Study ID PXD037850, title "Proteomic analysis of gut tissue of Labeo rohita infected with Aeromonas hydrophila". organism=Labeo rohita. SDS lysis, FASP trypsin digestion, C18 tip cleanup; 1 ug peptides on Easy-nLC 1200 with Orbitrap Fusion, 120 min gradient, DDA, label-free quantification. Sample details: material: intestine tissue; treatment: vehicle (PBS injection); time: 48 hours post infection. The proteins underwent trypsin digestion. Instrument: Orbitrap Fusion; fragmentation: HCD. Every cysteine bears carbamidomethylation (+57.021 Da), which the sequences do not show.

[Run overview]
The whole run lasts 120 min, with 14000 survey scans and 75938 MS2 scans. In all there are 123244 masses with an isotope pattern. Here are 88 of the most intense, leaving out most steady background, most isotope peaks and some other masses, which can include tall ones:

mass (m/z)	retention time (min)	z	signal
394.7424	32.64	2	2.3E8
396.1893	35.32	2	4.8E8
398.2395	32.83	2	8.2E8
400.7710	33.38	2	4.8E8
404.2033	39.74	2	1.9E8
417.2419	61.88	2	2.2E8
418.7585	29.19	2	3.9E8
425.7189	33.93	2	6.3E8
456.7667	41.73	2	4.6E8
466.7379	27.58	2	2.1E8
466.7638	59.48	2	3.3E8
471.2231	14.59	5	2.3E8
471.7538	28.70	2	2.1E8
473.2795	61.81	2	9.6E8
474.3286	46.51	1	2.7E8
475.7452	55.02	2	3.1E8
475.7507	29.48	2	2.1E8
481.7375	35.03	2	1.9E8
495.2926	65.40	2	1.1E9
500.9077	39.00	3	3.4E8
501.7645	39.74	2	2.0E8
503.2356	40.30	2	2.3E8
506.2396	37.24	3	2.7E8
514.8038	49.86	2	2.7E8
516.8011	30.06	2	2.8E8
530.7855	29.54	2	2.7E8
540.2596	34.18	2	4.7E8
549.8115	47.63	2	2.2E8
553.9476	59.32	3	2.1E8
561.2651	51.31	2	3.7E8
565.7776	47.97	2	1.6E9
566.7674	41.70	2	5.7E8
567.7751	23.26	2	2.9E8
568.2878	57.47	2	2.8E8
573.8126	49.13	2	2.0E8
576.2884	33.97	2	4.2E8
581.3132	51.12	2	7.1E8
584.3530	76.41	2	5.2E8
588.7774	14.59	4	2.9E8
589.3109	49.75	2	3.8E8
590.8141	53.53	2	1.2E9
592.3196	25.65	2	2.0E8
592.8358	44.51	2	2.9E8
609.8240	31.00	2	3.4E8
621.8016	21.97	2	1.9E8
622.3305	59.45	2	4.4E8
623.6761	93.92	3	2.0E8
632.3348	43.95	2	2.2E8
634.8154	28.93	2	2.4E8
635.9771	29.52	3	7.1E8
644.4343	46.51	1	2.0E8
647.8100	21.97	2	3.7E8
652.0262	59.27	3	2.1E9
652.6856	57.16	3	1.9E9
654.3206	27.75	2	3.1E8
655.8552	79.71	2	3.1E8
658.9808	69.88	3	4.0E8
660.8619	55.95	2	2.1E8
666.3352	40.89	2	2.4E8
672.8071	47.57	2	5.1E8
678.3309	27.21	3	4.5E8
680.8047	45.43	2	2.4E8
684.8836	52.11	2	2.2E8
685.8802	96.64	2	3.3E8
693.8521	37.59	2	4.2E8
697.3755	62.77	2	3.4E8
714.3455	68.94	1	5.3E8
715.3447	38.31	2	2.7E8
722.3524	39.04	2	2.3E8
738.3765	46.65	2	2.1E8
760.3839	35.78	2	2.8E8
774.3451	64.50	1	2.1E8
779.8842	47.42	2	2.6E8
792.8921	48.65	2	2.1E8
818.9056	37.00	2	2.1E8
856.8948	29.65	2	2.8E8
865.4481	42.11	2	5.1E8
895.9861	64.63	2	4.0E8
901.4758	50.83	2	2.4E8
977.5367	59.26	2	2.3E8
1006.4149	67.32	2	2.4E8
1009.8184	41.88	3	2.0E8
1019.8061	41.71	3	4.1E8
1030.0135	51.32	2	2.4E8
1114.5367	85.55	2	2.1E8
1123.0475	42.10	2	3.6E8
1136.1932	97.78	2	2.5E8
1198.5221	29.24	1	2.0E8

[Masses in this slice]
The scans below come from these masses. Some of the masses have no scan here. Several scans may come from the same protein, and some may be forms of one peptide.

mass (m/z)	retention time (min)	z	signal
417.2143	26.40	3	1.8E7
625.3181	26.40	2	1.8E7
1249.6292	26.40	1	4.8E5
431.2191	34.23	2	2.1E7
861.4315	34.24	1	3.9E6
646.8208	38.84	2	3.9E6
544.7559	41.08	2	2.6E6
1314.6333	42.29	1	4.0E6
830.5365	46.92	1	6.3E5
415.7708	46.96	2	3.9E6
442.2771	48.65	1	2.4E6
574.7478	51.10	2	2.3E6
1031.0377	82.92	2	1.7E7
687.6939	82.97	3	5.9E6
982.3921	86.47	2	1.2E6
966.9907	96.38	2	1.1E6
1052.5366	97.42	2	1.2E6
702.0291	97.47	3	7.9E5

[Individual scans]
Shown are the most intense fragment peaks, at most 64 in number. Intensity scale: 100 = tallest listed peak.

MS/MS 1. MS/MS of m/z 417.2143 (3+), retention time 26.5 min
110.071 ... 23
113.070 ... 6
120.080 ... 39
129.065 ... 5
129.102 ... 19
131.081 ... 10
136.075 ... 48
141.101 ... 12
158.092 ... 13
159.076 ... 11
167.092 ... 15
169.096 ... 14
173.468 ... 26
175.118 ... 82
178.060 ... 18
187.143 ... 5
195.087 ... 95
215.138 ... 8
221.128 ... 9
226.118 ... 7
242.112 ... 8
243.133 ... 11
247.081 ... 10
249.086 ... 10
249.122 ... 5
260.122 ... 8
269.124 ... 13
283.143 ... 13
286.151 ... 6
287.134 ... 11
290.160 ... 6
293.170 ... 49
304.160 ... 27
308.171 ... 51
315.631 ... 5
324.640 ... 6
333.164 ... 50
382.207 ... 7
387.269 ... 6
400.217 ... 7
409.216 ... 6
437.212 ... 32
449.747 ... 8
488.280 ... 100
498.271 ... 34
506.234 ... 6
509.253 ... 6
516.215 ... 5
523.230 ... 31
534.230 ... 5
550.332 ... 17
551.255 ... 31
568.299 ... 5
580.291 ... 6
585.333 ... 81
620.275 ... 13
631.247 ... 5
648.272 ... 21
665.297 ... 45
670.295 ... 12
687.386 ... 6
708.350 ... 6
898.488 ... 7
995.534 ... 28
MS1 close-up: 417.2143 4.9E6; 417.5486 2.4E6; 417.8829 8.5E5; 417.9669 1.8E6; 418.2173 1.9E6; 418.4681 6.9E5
Explained peaks:
m/z 175.12: y(1)
m/z 304.16: y(2)
m/z 488.28: y(4)
m/z 585.33: y(5)
m/z 293.17: y(5)²⁺
m/z 195.09: b(2)
m/z 308.17: b(3)
m/z 437.21: b(4)
m/z 551.26: b(5)
m/z 665.30: b(6)
m/z 158.09: y(1)-NH3
m/z 286.15: y(2)-H2O
m/z 287.13: y(2)-NH3
m/z 400.22: y(3)-NH3
m/z 290.16: b(3)-H2O
m/z 534.23: b(5)-NH3
m/z 648.27: b(6)-NH3
m/z 324.64: b(6)-NH3²⁺
m/z 167.09: a(2)
m/z 409.22: a(4)
m/z 141.10: internal-PA-CO
m/z 169.10: internal-PA
m/z 215.14: internal-LE-CO
m/z 243.13: internal-LE
m/z 110.07: immonium H
Potential peptides:
- GHLENNPALER (very strong)
From: 60S acidic ribosomal protein P0 (ROHU_005327, A0A498NCF3)
Likely also present: ASGTNDKPGGPHYVLR [z=4] - b(2) 159.08, y(3) 387.27, y(4) 550.33, y(5) 687.39, y(8) 898.49, y(9) 995.53

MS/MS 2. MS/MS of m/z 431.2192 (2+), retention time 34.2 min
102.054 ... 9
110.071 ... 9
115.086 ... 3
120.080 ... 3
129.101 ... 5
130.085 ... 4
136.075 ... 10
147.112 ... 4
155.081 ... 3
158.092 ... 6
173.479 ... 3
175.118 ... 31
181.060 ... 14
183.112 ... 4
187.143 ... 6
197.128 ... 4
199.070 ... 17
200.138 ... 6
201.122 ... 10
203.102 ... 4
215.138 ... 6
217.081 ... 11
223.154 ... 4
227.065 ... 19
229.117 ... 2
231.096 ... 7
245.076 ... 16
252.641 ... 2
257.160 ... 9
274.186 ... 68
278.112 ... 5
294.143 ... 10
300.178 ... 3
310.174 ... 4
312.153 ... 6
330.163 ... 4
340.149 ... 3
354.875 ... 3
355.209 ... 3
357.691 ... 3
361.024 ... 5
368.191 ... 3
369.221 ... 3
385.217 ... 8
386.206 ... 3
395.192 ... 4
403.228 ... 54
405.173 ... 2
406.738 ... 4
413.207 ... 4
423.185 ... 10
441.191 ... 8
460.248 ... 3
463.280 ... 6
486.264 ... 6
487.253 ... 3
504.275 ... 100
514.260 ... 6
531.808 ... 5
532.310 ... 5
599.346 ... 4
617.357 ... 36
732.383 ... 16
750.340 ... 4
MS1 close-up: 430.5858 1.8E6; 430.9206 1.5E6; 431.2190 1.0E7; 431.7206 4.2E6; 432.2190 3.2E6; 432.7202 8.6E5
Explained peaks:
m/z 175.12: y(1)
m/z 274.19: y(2)
m/z 403.23: y(3)
m/z 504.28: y(4)
m/z 252.64: y(4)²⁺
m/z 617.36: y(5)
m/z 732.38: y(6)
m/z 245.08: b(2)
m/z 158.09: y(1)-NH3
m/z 257.16: y(2)-NH3
m/z 385.22: y(3)-H2O
m/z 486.26: y(4)-H2O
m/z 487.25: y(4)-NH3
m/z 599.35: y(5)-H2O
m/z 300.18: y(5)-H2O²⁺
m/z 357.69: y(6)-H2O²⁺
m/z 227.07: b(2)-H2O
m/z 340.15: b(3)-H2O
m/z 441.19: b(4)-H2O
m/z 102.05: a(1)
m/z 217.08: a(2)
m/z 330.16: a(3)
m/z 187.14: internal-LT-CO
m/z 197.13: internal-LT-H2O
m/z 201.12: internal-DL-CO
m/z 203.10: internal-TE-CO
m/z 215.14: internal-LT
m/z 229.12: internal-DL
m/z 231.10: internal-TE
Potential peptides:
- EDLTEVR (very strong)
From: 60S acidic ribosomal protein P0 (ROHU_005327, A0A498NCF3)

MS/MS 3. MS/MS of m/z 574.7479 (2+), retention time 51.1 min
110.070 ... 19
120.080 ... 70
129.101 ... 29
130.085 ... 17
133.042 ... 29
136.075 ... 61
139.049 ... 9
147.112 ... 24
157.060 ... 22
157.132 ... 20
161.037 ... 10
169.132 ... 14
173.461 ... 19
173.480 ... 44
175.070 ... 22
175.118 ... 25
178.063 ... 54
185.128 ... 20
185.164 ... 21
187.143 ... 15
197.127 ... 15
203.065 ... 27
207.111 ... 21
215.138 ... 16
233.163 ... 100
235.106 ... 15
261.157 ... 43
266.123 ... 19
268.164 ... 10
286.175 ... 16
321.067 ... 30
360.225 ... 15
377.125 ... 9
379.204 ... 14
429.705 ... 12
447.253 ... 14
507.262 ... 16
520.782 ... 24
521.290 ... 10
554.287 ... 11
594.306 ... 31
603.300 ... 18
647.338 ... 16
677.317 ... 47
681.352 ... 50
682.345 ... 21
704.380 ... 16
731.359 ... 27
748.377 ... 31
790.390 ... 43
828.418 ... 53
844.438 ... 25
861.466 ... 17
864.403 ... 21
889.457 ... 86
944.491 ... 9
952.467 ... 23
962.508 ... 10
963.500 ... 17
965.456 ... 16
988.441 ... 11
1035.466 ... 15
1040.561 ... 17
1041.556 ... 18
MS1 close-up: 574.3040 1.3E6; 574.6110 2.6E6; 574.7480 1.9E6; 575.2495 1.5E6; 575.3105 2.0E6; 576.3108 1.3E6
Explained peaks:
m/z 147.11: y(1)
m/z 360.23: y(3)
m/z 447.25: y(4)
m/z 681.35: y(6)
m/z 828.42: y(7)
m/z 988.44: y(8)
m/z 321.07: b(2)
m/z 129.10: y(1)-H2O
m/z 130.09: y(1)-NH3
m/z 133.04: a(1)
m/z 120.08: immonium F
Potential peptides:
- CCFSFSNVK (very strong)
From: C-C motif chemokine 8 (H4Q32_015000, A0ABQ8LR55)
Likely also present: IATLASSLEGGK [z=2] - b(2) 185.13, b(3) 286.18, y(8) 748.38, y(9) 861.47, y(10) 962.51

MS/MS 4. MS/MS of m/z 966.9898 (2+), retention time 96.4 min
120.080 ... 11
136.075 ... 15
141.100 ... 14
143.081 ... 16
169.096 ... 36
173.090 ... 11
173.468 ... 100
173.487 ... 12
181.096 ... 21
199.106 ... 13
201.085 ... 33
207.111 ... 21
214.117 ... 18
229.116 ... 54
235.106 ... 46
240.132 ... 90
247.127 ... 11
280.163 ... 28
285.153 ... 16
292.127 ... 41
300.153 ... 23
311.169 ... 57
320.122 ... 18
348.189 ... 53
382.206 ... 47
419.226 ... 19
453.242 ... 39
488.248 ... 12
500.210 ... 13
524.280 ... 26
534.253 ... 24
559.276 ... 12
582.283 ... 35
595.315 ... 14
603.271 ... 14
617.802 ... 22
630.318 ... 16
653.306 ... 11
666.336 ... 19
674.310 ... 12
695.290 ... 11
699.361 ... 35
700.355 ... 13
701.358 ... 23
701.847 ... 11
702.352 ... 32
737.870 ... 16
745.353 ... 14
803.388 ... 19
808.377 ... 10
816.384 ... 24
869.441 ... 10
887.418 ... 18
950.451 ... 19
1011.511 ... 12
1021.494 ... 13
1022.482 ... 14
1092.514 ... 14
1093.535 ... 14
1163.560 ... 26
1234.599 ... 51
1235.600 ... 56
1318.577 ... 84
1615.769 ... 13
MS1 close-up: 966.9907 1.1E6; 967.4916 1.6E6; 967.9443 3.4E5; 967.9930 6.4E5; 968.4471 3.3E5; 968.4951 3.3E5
Explained peaks:
m/z 247.13: y(2)
m/z 699.36: y(8)
m/z 235.11: b(2)
m/z 348.19: b(3)
m/z 419.23: b(4)
m/z 534.25: b(5)
m/z 803.39: b(8)
m/z 950.45: b(9)
m/z 1021.49: b(10)
m/z 1163.56: b(12)
m/z 1234.60: b(13)
m/z 229.12: y(2)-H2O
m/z 300.15: y(3)-H2O
m/z 207.11: a(2)
m/z 214.12: internal-AAA
m/z 240.13: internal-AAP
m/z 285.15: internal-AAAA
m/z 311.17: internal-AAAP
m/z 382.21: internal-PAAAA
m/z 453.24: internal-PAAAAA
m/z 488.25: internal-PTAFA
m/z 120.08: immonium F
m/z 136.08: immonium Y
m/z 1235.60: b(13) isotope
Potential peptides:
- AYLADPTAFAAAAPAAAAAEV (very strong)
From: 60S acidic ribosomal protein P0 (ROHU_005327, A0A498NCF3)

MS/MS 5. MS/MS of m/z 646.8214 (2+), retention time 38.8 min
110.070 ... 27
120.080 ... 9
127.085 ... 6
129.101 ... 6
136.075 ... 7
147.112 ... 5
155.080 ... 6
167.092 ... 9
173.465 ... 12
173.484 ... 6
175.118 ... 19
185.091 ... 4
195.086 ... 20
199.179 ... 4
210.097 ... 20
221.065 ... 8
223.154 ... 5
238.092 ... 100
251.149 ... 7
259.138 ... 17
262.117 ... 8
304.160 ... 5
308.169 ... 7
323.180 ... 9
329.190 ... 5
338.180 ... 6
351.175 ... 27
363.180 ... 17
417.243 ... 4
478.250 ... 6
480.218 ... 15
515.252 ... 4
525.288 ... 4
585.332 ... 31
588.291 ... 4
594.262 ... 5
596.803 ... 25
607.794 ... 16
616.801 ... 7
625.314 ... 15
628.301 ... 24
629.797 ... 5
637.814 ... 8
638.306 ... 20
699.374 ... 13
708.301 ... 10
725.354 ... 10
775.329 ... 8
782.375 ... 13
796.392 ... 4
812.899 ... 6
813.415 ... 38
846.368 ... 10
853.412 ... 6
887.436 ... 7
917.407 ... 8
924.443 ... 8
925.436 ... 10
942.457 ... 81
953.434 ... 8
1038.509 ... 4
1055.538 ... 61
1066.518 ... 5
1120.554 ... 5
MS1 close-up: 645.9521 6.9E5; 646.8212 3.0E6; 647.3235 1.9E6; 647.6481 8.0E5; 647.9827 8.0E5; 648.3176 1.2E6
Compared with scan 1, this peptide measures about 43.01 Da heavier. Recurring here: that scan's y(1), y(2) and y(5). Moved by the same mass: scan 1's b(2) to 238.09, b(3) to 351.18, b(4) to 480.22, b(5) to 594.26, b(6) to 708.30.
Explained peaks:
m/z 175.12: y(1)
m/z 304.16: y(2)
m/z 417.24: y(3)
m/z 585.33: y(5)
m/z 699.37: y(6)
m/z 813.42: y(7)
m/z 942.46: y(8)
m/z 1055.54: y(9)
m/z 596.80: y(10)²⁺
m/z 238.09: b(2)
m/z 351.18: b(3)
m/z 480.22: b(4)
m/z 594.26: b(5)
m/z 708.30: b(6)
m/z 796.39: y(7)-NH3
m/z 924.44: y(8)-H2O
m/z 925.44: y(8)-NH3
m/z 1038.51: y(9)-NH3
m/z 588.29: y(10)-NH3²⁺
m/z 210.10: a(2)
m/z 323.18: a(3)
m/z 637.81: parent-H2O²⁺
m/z 638.31: parent-NH3²⁺
m/z 223.15: internal-HL-CO
m/z 251.15: internal-HL
m/z 110.07: immonium H
Potential peptides:
- [Carbamyl]-GHLENNPALER (strong)
From: 60S acidic ribosomal protein P0 (ROHU_005327, A0A498NCF3)

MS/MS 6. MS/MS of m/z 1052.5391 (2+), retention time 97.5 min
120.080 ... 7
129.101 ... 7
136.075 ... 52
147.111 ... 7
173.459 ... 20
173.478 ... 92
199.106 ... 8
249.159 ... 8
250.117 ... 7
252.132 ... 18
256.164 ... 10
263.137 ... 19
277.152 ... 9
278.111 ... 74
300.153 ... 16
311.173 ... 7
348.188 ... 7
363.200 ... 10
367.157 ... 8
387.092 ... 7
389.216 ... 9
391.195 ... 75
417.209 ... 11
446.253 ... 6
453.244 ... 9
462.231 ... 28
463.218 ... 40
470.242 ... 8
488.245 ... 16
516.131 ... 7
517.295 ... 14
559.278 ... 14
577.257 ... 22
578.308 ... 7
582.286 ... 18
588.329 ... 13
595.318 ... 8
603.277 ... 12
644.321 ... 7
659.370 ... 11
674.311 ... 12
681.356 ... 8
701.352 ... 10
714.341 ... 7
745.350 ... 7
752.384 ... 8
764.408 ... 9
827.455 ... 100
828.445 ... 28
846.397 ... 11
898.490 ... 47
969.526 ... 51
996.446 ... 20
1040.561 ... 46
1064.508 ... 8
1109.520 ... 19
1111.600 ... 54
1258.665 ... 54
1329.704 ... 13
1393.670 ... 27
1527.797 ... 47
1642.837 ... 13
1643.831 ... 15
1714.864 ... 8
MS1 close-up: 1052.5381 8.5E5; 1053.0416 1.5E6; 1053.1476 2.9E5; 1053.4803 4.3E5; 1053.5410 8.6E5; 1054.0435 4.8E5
Explained peaks:
m/z 147.11: y(1)
m/z 446.25: y(4)
m/z 517.30: y(5)
m/z 588.33: y(6)
m/z 659.37: y(7)
m/z 827.46: y(9)
m/z 898.49: y(10)
m/z 969.53: y(11)
m/z 1040.56: y(12)
m/z 1111.60: y(13)
m/z 1258.67: y(14)
m/z 1329.70: y(15)
m/z 1527.80: y(17)
m/z 764.41: y(17)²⁺
m/z 1642.84: y(18)
m/z 278.11: b(2)
m/z 391.20: b(3)
m/z 462.23: b(4)
m/z 577.26: b(5)
m/z 674.31: b(6)
m/z 846.40: b(8)
m/z 1064.51: b(10)
m/z 129.10: y(1)-H2O
m/z 250.12: a(2)
m/z 363.20: a(3)
m/z 199.11: internal-PT
m/z 249.16: internal-YL-CO
m/z 277.15: internal-YL
m/z 300.15: internal-LAD
m/z 348.19: internal-YLA
m/z 417.21: internal-PTAF
m/z 453.24: internal-PAAAAA
m/z 463.22: internal-YLAD
m/z 488.25: internal-PTAFA
m/z 120.08: immonium F
m/z 136.08: immonium Y
m/z 1643.83: y(18) isotope
Potential peptides:
- [Carbamyl]-AYLADPTAFAAAAPAAAAAEVK (strong)
From: 60S acidic ribosomal protein P0 (ROHU_005327, A0A498NCF3)

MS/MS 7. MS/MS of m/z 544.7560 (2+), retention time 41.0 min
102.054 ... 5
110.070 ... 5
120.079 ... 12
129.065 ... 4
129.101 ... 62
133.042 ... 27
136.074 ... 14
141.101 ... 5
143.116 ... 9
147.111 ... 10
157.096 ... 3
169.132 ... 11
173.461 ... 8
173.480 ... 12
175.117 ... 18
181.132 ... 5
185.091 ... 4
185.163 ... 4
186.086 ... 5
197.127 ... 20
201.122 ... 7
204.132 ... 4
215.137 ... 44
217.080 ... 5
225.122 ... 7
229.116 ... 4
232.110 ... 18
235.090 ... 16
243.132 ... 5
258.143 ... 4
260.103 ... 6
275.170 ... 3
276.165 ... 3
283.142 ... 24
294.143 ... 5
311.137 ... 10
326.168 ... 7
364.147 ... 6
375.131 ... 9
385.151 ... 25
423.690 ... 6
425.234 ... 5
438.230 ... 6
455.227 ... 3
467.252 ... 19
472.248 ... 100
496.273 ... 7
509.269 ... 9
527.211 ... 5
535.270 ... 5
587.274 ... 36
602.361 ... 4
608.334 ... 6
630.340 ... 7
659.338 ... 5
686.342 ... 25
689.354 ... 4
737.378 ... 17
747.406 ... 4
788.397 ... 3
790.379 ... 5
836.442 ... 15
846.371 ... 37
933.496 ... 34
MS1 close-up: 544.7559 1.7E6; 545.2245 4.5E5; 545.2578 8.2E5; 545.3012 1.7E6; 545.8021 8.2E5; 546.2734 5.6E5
Explained peaks:
m/z 175.12: y(1)
m/z 472.25: y(4)
m/z 587.27: y(5)
m/z 294.14: y(5)²⁺
m/z 686.34: y(6)
m/z 846.37: y(7)
m/z 423.69: y(7)²⁺
m/z 243.13: b(2)
m/z 455.23: y(4)-NH3
m/z 225.12: b(2)-H2O
m/z 385.15: b(3)-H2O
m/z 102.05: a(1)
m/z 215.14: a(2)
m/z 375.13: internal-CVD
m/z 133.04: immonium C(cam)
Potential peptides:
- EICVDPAER (very strong)
From: C-C motif chemokine 8 (H4Q32_015000, A0ABQ8LR55)

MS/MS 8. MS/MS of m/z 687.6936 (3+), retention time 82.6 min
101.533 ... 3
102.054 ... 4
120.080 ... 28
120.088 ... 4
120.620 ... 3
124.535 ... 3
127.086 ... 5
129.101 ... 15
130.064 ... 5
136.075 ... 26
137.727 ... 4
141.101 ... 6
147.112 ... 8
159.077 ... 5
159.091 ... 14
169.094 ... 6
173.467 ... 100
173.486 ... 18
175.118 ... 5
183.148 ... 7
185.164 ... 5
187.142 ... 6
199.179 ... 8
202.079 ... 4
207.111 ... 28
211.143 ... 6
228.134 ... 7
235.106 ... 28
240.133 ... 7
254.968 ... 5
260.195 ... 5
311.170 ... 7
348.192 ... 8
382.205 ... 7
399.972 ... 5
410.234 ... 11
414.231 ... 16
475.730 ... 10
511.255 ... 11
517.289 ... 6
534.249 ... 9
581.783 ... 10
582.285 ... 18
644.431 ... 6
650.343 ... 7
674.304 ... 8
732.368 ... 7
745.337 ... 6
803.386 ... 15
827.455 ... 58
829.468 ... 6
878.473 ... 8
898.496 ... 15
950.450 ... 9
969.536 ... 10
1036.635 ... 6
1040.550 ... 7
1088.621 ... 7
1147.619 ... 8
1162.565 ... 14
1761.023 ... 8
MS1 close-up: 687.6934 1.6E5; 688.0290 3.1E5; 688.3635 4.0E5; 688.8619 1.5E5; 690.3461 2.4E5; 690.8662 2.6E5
Against scan 6, this peptide measures about 43.00 Da lighter. Shared peaks include scan 6's y(1), y(5), y(9), y(10), y(11) and y(12). Moved by the same mass: scan 6's b(2) to 235.11, b(3) to 348.19, b(5) to 534.25, b(8) to 803.39.
Explained peaks:
m/z 147.11: y(1)
m/z 517.29: y(5)
m/z 827.46: y(9)
m/z 414.23: y(9)²⁺
m/z 898.50: y(10)
m/z 969.54: y(11)
m/z 1040.55: y(12)
m/z 235.11: b(2)
m/z 348.19: b(3)
m/z 534.25: b(5)
m/z 732.37: b(7)
m/z 803.39: b(8)
m/z 950.45: b(9)
m/z 129.10: y(1)-H2O
m/z 207.11: a(2)
m/z 240.13: internal-AAP
m/z 311.17: internal-AAAP
m/z 382.21: internal-PAAAA
m/z 102.05: immonium E
m/z 120.08: immonium F
m/z 136.08: immonium Y
Potential peptides:
- AYLADPTAFAAAAPAAAAAEVK (very strong)
From: 60S acidic ribosomal protein P0 (ROHU_005327, A0A498NCF3)

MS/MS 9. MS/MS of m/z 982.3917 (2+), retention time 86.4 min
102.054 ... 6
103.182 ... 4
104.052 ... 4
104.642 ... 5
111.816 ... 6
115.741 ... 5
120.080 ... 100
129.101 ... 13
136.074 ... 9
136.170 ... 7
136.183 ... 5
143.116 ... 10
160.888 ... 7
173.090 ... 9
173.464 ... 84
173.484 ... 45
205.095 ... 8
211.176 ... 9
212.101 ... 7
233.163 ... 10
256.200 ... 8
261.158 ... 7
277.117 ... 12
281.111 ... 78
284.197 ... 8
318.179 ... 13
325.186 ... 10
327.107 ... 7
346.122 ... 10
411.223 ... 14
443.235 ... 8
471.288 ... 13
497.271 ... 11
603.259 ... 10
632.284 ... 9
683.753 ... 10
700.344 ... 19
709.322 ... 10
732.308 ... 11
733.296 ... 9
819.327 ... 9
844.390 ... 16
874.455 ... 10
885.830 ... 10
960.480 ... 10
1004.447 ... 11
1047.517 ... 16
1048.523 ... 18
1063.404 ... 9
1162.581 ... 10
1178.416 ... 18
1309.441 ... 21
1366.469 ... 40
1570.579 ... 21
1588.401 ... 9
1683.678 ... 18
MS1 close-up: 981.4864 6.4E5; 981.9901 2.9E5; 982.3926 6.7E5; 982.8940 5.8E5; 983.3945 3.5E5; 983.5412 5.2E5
Explained peaks:
m/z 281.11: y(2)
m/z 603.26: b(5)
m/z 732.31: b(6)
m/z 819.33: b(7)
m/z 1063.40: b(9)
m/z 1178.42: b(10)
m/z 1366.47: b(12)
m/z 683.75: b(12)²⁺
m/z 1570.58: b(14)
m/z 1683.68: b(15)
m/z 318.18: internal-FGL
m/z 346.12: internal-EES
m/z 102.05: immonium E
m/z 104.05: immonium M
m/z 120.08: immonium F
Potential peptides:
- KEESEESEDDMGFGLFD (strong)
- KEESEESDEDMGFGLFD (very weak)
The fragments do not clearly separate these candidates.

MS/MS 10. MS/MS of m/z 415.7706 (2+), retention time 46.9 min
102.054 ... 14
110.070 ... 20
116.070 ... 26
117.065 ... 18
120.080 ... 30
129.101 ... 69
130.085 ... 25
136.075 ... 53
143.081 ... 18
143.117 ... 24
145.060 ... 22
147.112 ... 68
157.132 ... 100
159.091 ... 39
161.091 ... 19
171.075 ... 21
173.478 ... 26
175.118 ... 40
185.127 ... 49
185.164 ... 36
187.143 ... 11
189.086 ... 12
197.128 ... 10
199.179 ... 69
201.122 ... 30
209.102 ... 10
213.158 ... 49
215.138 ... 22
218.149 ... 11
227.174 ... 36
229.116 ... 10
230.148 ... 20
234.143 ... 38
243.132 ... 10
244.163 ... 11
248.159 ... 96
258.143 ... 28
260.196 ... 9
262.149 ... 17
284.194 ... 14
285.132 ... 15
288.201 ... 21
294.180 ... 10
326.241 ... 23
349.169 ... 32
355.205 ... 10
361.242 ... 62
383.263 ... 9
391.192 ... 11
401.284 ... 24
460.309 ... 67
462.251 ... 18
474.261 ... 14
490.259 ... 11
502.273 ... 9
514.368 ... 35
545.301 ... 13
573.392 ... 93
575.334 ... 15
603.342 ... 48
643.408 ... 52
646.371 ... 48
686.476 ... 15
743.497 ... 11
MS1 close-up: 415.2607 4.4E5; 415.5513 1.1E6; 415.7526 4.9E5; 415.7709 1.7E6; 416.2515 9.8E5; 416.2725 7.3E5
Explained peaks:
m/z 147.11: y(1)
m/z 248.16: y(2)
m/z 361.24: y(3)
m/z 460.31: y(4)
m/z 573.39: y(5)
m/z 686.48: y(6)
m/z 743.50: y(7)
m/z 145.06: b(2)
m/z 258.14: b(3)
m/z 129.10: y(1)-H2O
m/z 130.09: y(1)-NH3
m/z 117.07: a(2)
m/z 230.15: a(3)
m/z 284.19: internal-GII
m/z 326.24: internal-IIV
m/z 383.26: internal-GIIV
Potential peptides:
- SGIIVITK (very strong)
From: C-C motif chemokine 8 (H4Q32_015000, A0ABQ8LR55)
Likely also present: ALALIDSK [z=2] - b(2) 185.13, y(2) 234.14, y(3) 349.17, y(4) 462.25, y(5) 575.33, y(6) 646.37

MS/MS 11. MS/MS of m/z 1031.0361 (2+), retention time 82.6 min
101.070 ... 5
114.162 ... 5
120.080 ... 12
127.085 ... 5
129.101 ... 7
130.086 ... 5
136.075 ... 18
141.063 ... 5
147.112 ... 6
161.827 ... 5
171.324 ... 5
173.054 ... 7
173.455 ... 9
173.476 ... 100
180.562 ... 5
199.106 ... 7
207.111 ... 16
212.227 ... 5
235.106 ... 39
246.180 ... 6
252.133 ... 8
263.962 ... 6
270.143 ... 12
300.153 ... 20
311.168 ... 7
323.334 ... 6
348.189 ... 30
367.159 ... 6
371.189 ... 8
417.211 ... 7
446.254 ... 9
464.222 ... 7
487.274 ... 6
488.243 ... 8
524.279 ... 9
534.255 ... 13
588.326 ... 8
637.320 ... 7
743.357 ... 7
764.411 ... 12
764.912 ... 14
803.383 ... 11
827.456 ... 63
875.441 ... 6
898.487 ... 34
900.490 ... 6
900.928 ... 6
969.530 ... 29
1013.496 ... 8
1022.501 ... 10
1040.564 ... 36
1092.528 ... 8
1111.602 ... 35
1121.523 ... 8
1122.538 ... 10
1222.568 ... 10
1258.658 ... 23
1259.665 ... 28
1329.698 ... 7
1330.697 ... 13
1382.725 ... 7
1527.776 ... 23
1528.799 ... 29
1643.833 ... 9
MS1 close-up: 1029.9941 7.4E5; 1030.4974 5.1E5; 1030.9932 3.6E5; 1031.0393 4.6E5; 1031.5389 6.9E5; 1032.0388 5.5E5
Same neutral mass as scan 8, in a different charge state and at about the same time. Recurring here: scan 8's b(3), b(5), b(8), y(1), y(9), y(10), y(11) and y(12).
Explained peaks:
m/z 147.11: y(1)
m/z 246.18: y(2)
m/z 446.25: y(4)
m/z 588.33: y(6)
m/z 827.46: y(9)
m/z 898.49: y(10)
m/z 969.53: y(11)
m/z 1040.56: y(12)
m/z 1111.60: y(13)
m/z 1258.66: y(14)
m/z 1329.70: y(15)
m/z 1527.78: y(17)
m/z 764.41: y(17)²⁺
m/z 235.11: b(2)
m/z 348.19: b(3)
m/z 534.26: b(5)
m/z 803.38: b(8)
m/z 1092.53: b(11)
m/z 129.10: y(1)-H2O
m/z 130.09: y(1)-NH3
m/z 207.11: a(2)
m/z 1022.50: parent-NH3²⁺
m/z 199.11: internal-PT
m/z 252.13: internal-PTA-H2O
m/z 270.14: internal-PTA
m/z 300.15: internal-LAD
m/z 311.17: internal-AAAP
m/z 371.19: internal-AAEV
m/z 417.21: internal-PTAF
m/z 120.08: immonium F
m/z 136.08: immonium Y
m/z 764.91: y(17)²⁺ isotope
m/z 1259.67: y(14) isotope
Potential peptides:
- AYLADPTAFAAAAPAAAAAEVK (very strong)
From: 60S acidic ribosomal protein P0 (ROHU_005327, A0A498NCF3)

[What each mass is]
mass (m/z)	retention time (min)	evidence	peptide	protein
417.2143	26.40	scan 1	GHLENNPALER	60S acidic ribosomal protein P0 (A0A498NCF3)
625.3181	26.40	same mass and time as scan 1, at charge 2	GHLENNPALER	60S acidic ribosomal protein P0 (A0A498NCF3)
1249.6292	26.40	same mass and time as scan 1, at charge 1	GHLENNPALER	60S acidic ribosomal protein P0 (A0A498NCF3)
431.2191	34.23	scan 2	EDLTEVR	60S acidic ribosomal protein P0 (A0A498NCF3)
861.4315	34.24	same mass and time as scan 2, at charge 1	EDLTEVR	60S acidic ribosomal protein P0 (A0A498NCF3)
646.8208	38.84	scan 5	[Carbamyl]-GHLENNPALER	60S acidic ribosomal protein P0 (A0A498NCF3)
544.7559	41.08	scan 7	EICVDPAER	C-C motif chemokine 8 (A0ABQ8LR55)
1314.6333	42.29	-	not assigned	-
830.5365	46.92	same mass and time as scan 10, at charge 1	SGIIVITK	C-C motif chemokine 8 (A0ABQ8LR55)
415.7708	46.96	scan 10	SGIIVITK	C-C motif chemokine 8 (A0ABQ8LR55)
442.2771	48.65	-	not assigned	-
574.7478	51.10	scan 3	CCFSFSNVK	C-C motif chemokine 8 (A0ABQ8LR55)
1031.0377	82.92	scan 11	AYLADPTAFAAAAPAAAAAEVK	60S acidic ribosomal protein P0 (A0A498NCF3)
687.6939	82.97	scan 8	AYLADPTAFAAAAPAAAAAEVK	60S acidic ribosomal protein P0 (A0A498NCF3)
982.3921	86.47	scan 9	KEESEESEDDMGFGLFD	-
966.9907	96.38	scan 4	AYLADPTAFAAAAPAAAAAEV	60S acidic ribosomal protein P0 (A0A498NCF3)
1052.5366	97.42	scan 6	[Carbamyl]-AYLADPTAFAAAAPAAAAAEVK	60S acidic ribosomal protein P0 (A0A498NCF3)
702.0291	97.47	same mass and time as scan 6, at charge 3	[Carbamyl]-AYLADPTAFAAAAPAAAAAEVK	60S acidic ribosomal protein P0 (A0A498NCF3)

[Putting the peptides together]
- Scans 1, 2, 4, 5, 6, 8 and 11: 4 peptides of 60S acidic ribosomal protein P0 (ROHU_005327, A0A498NCF3). These scans cover residues 67-77, 93-99 and 267-288 of its 316 residues.
- Scans 3, 7 and 10: 3 peptides of C-C motif chemokine 8 (H4Q32_015000, A0ABQ8LR55). These scans cover residues 60-68, 87-94 and 98-106 of its 129 residues.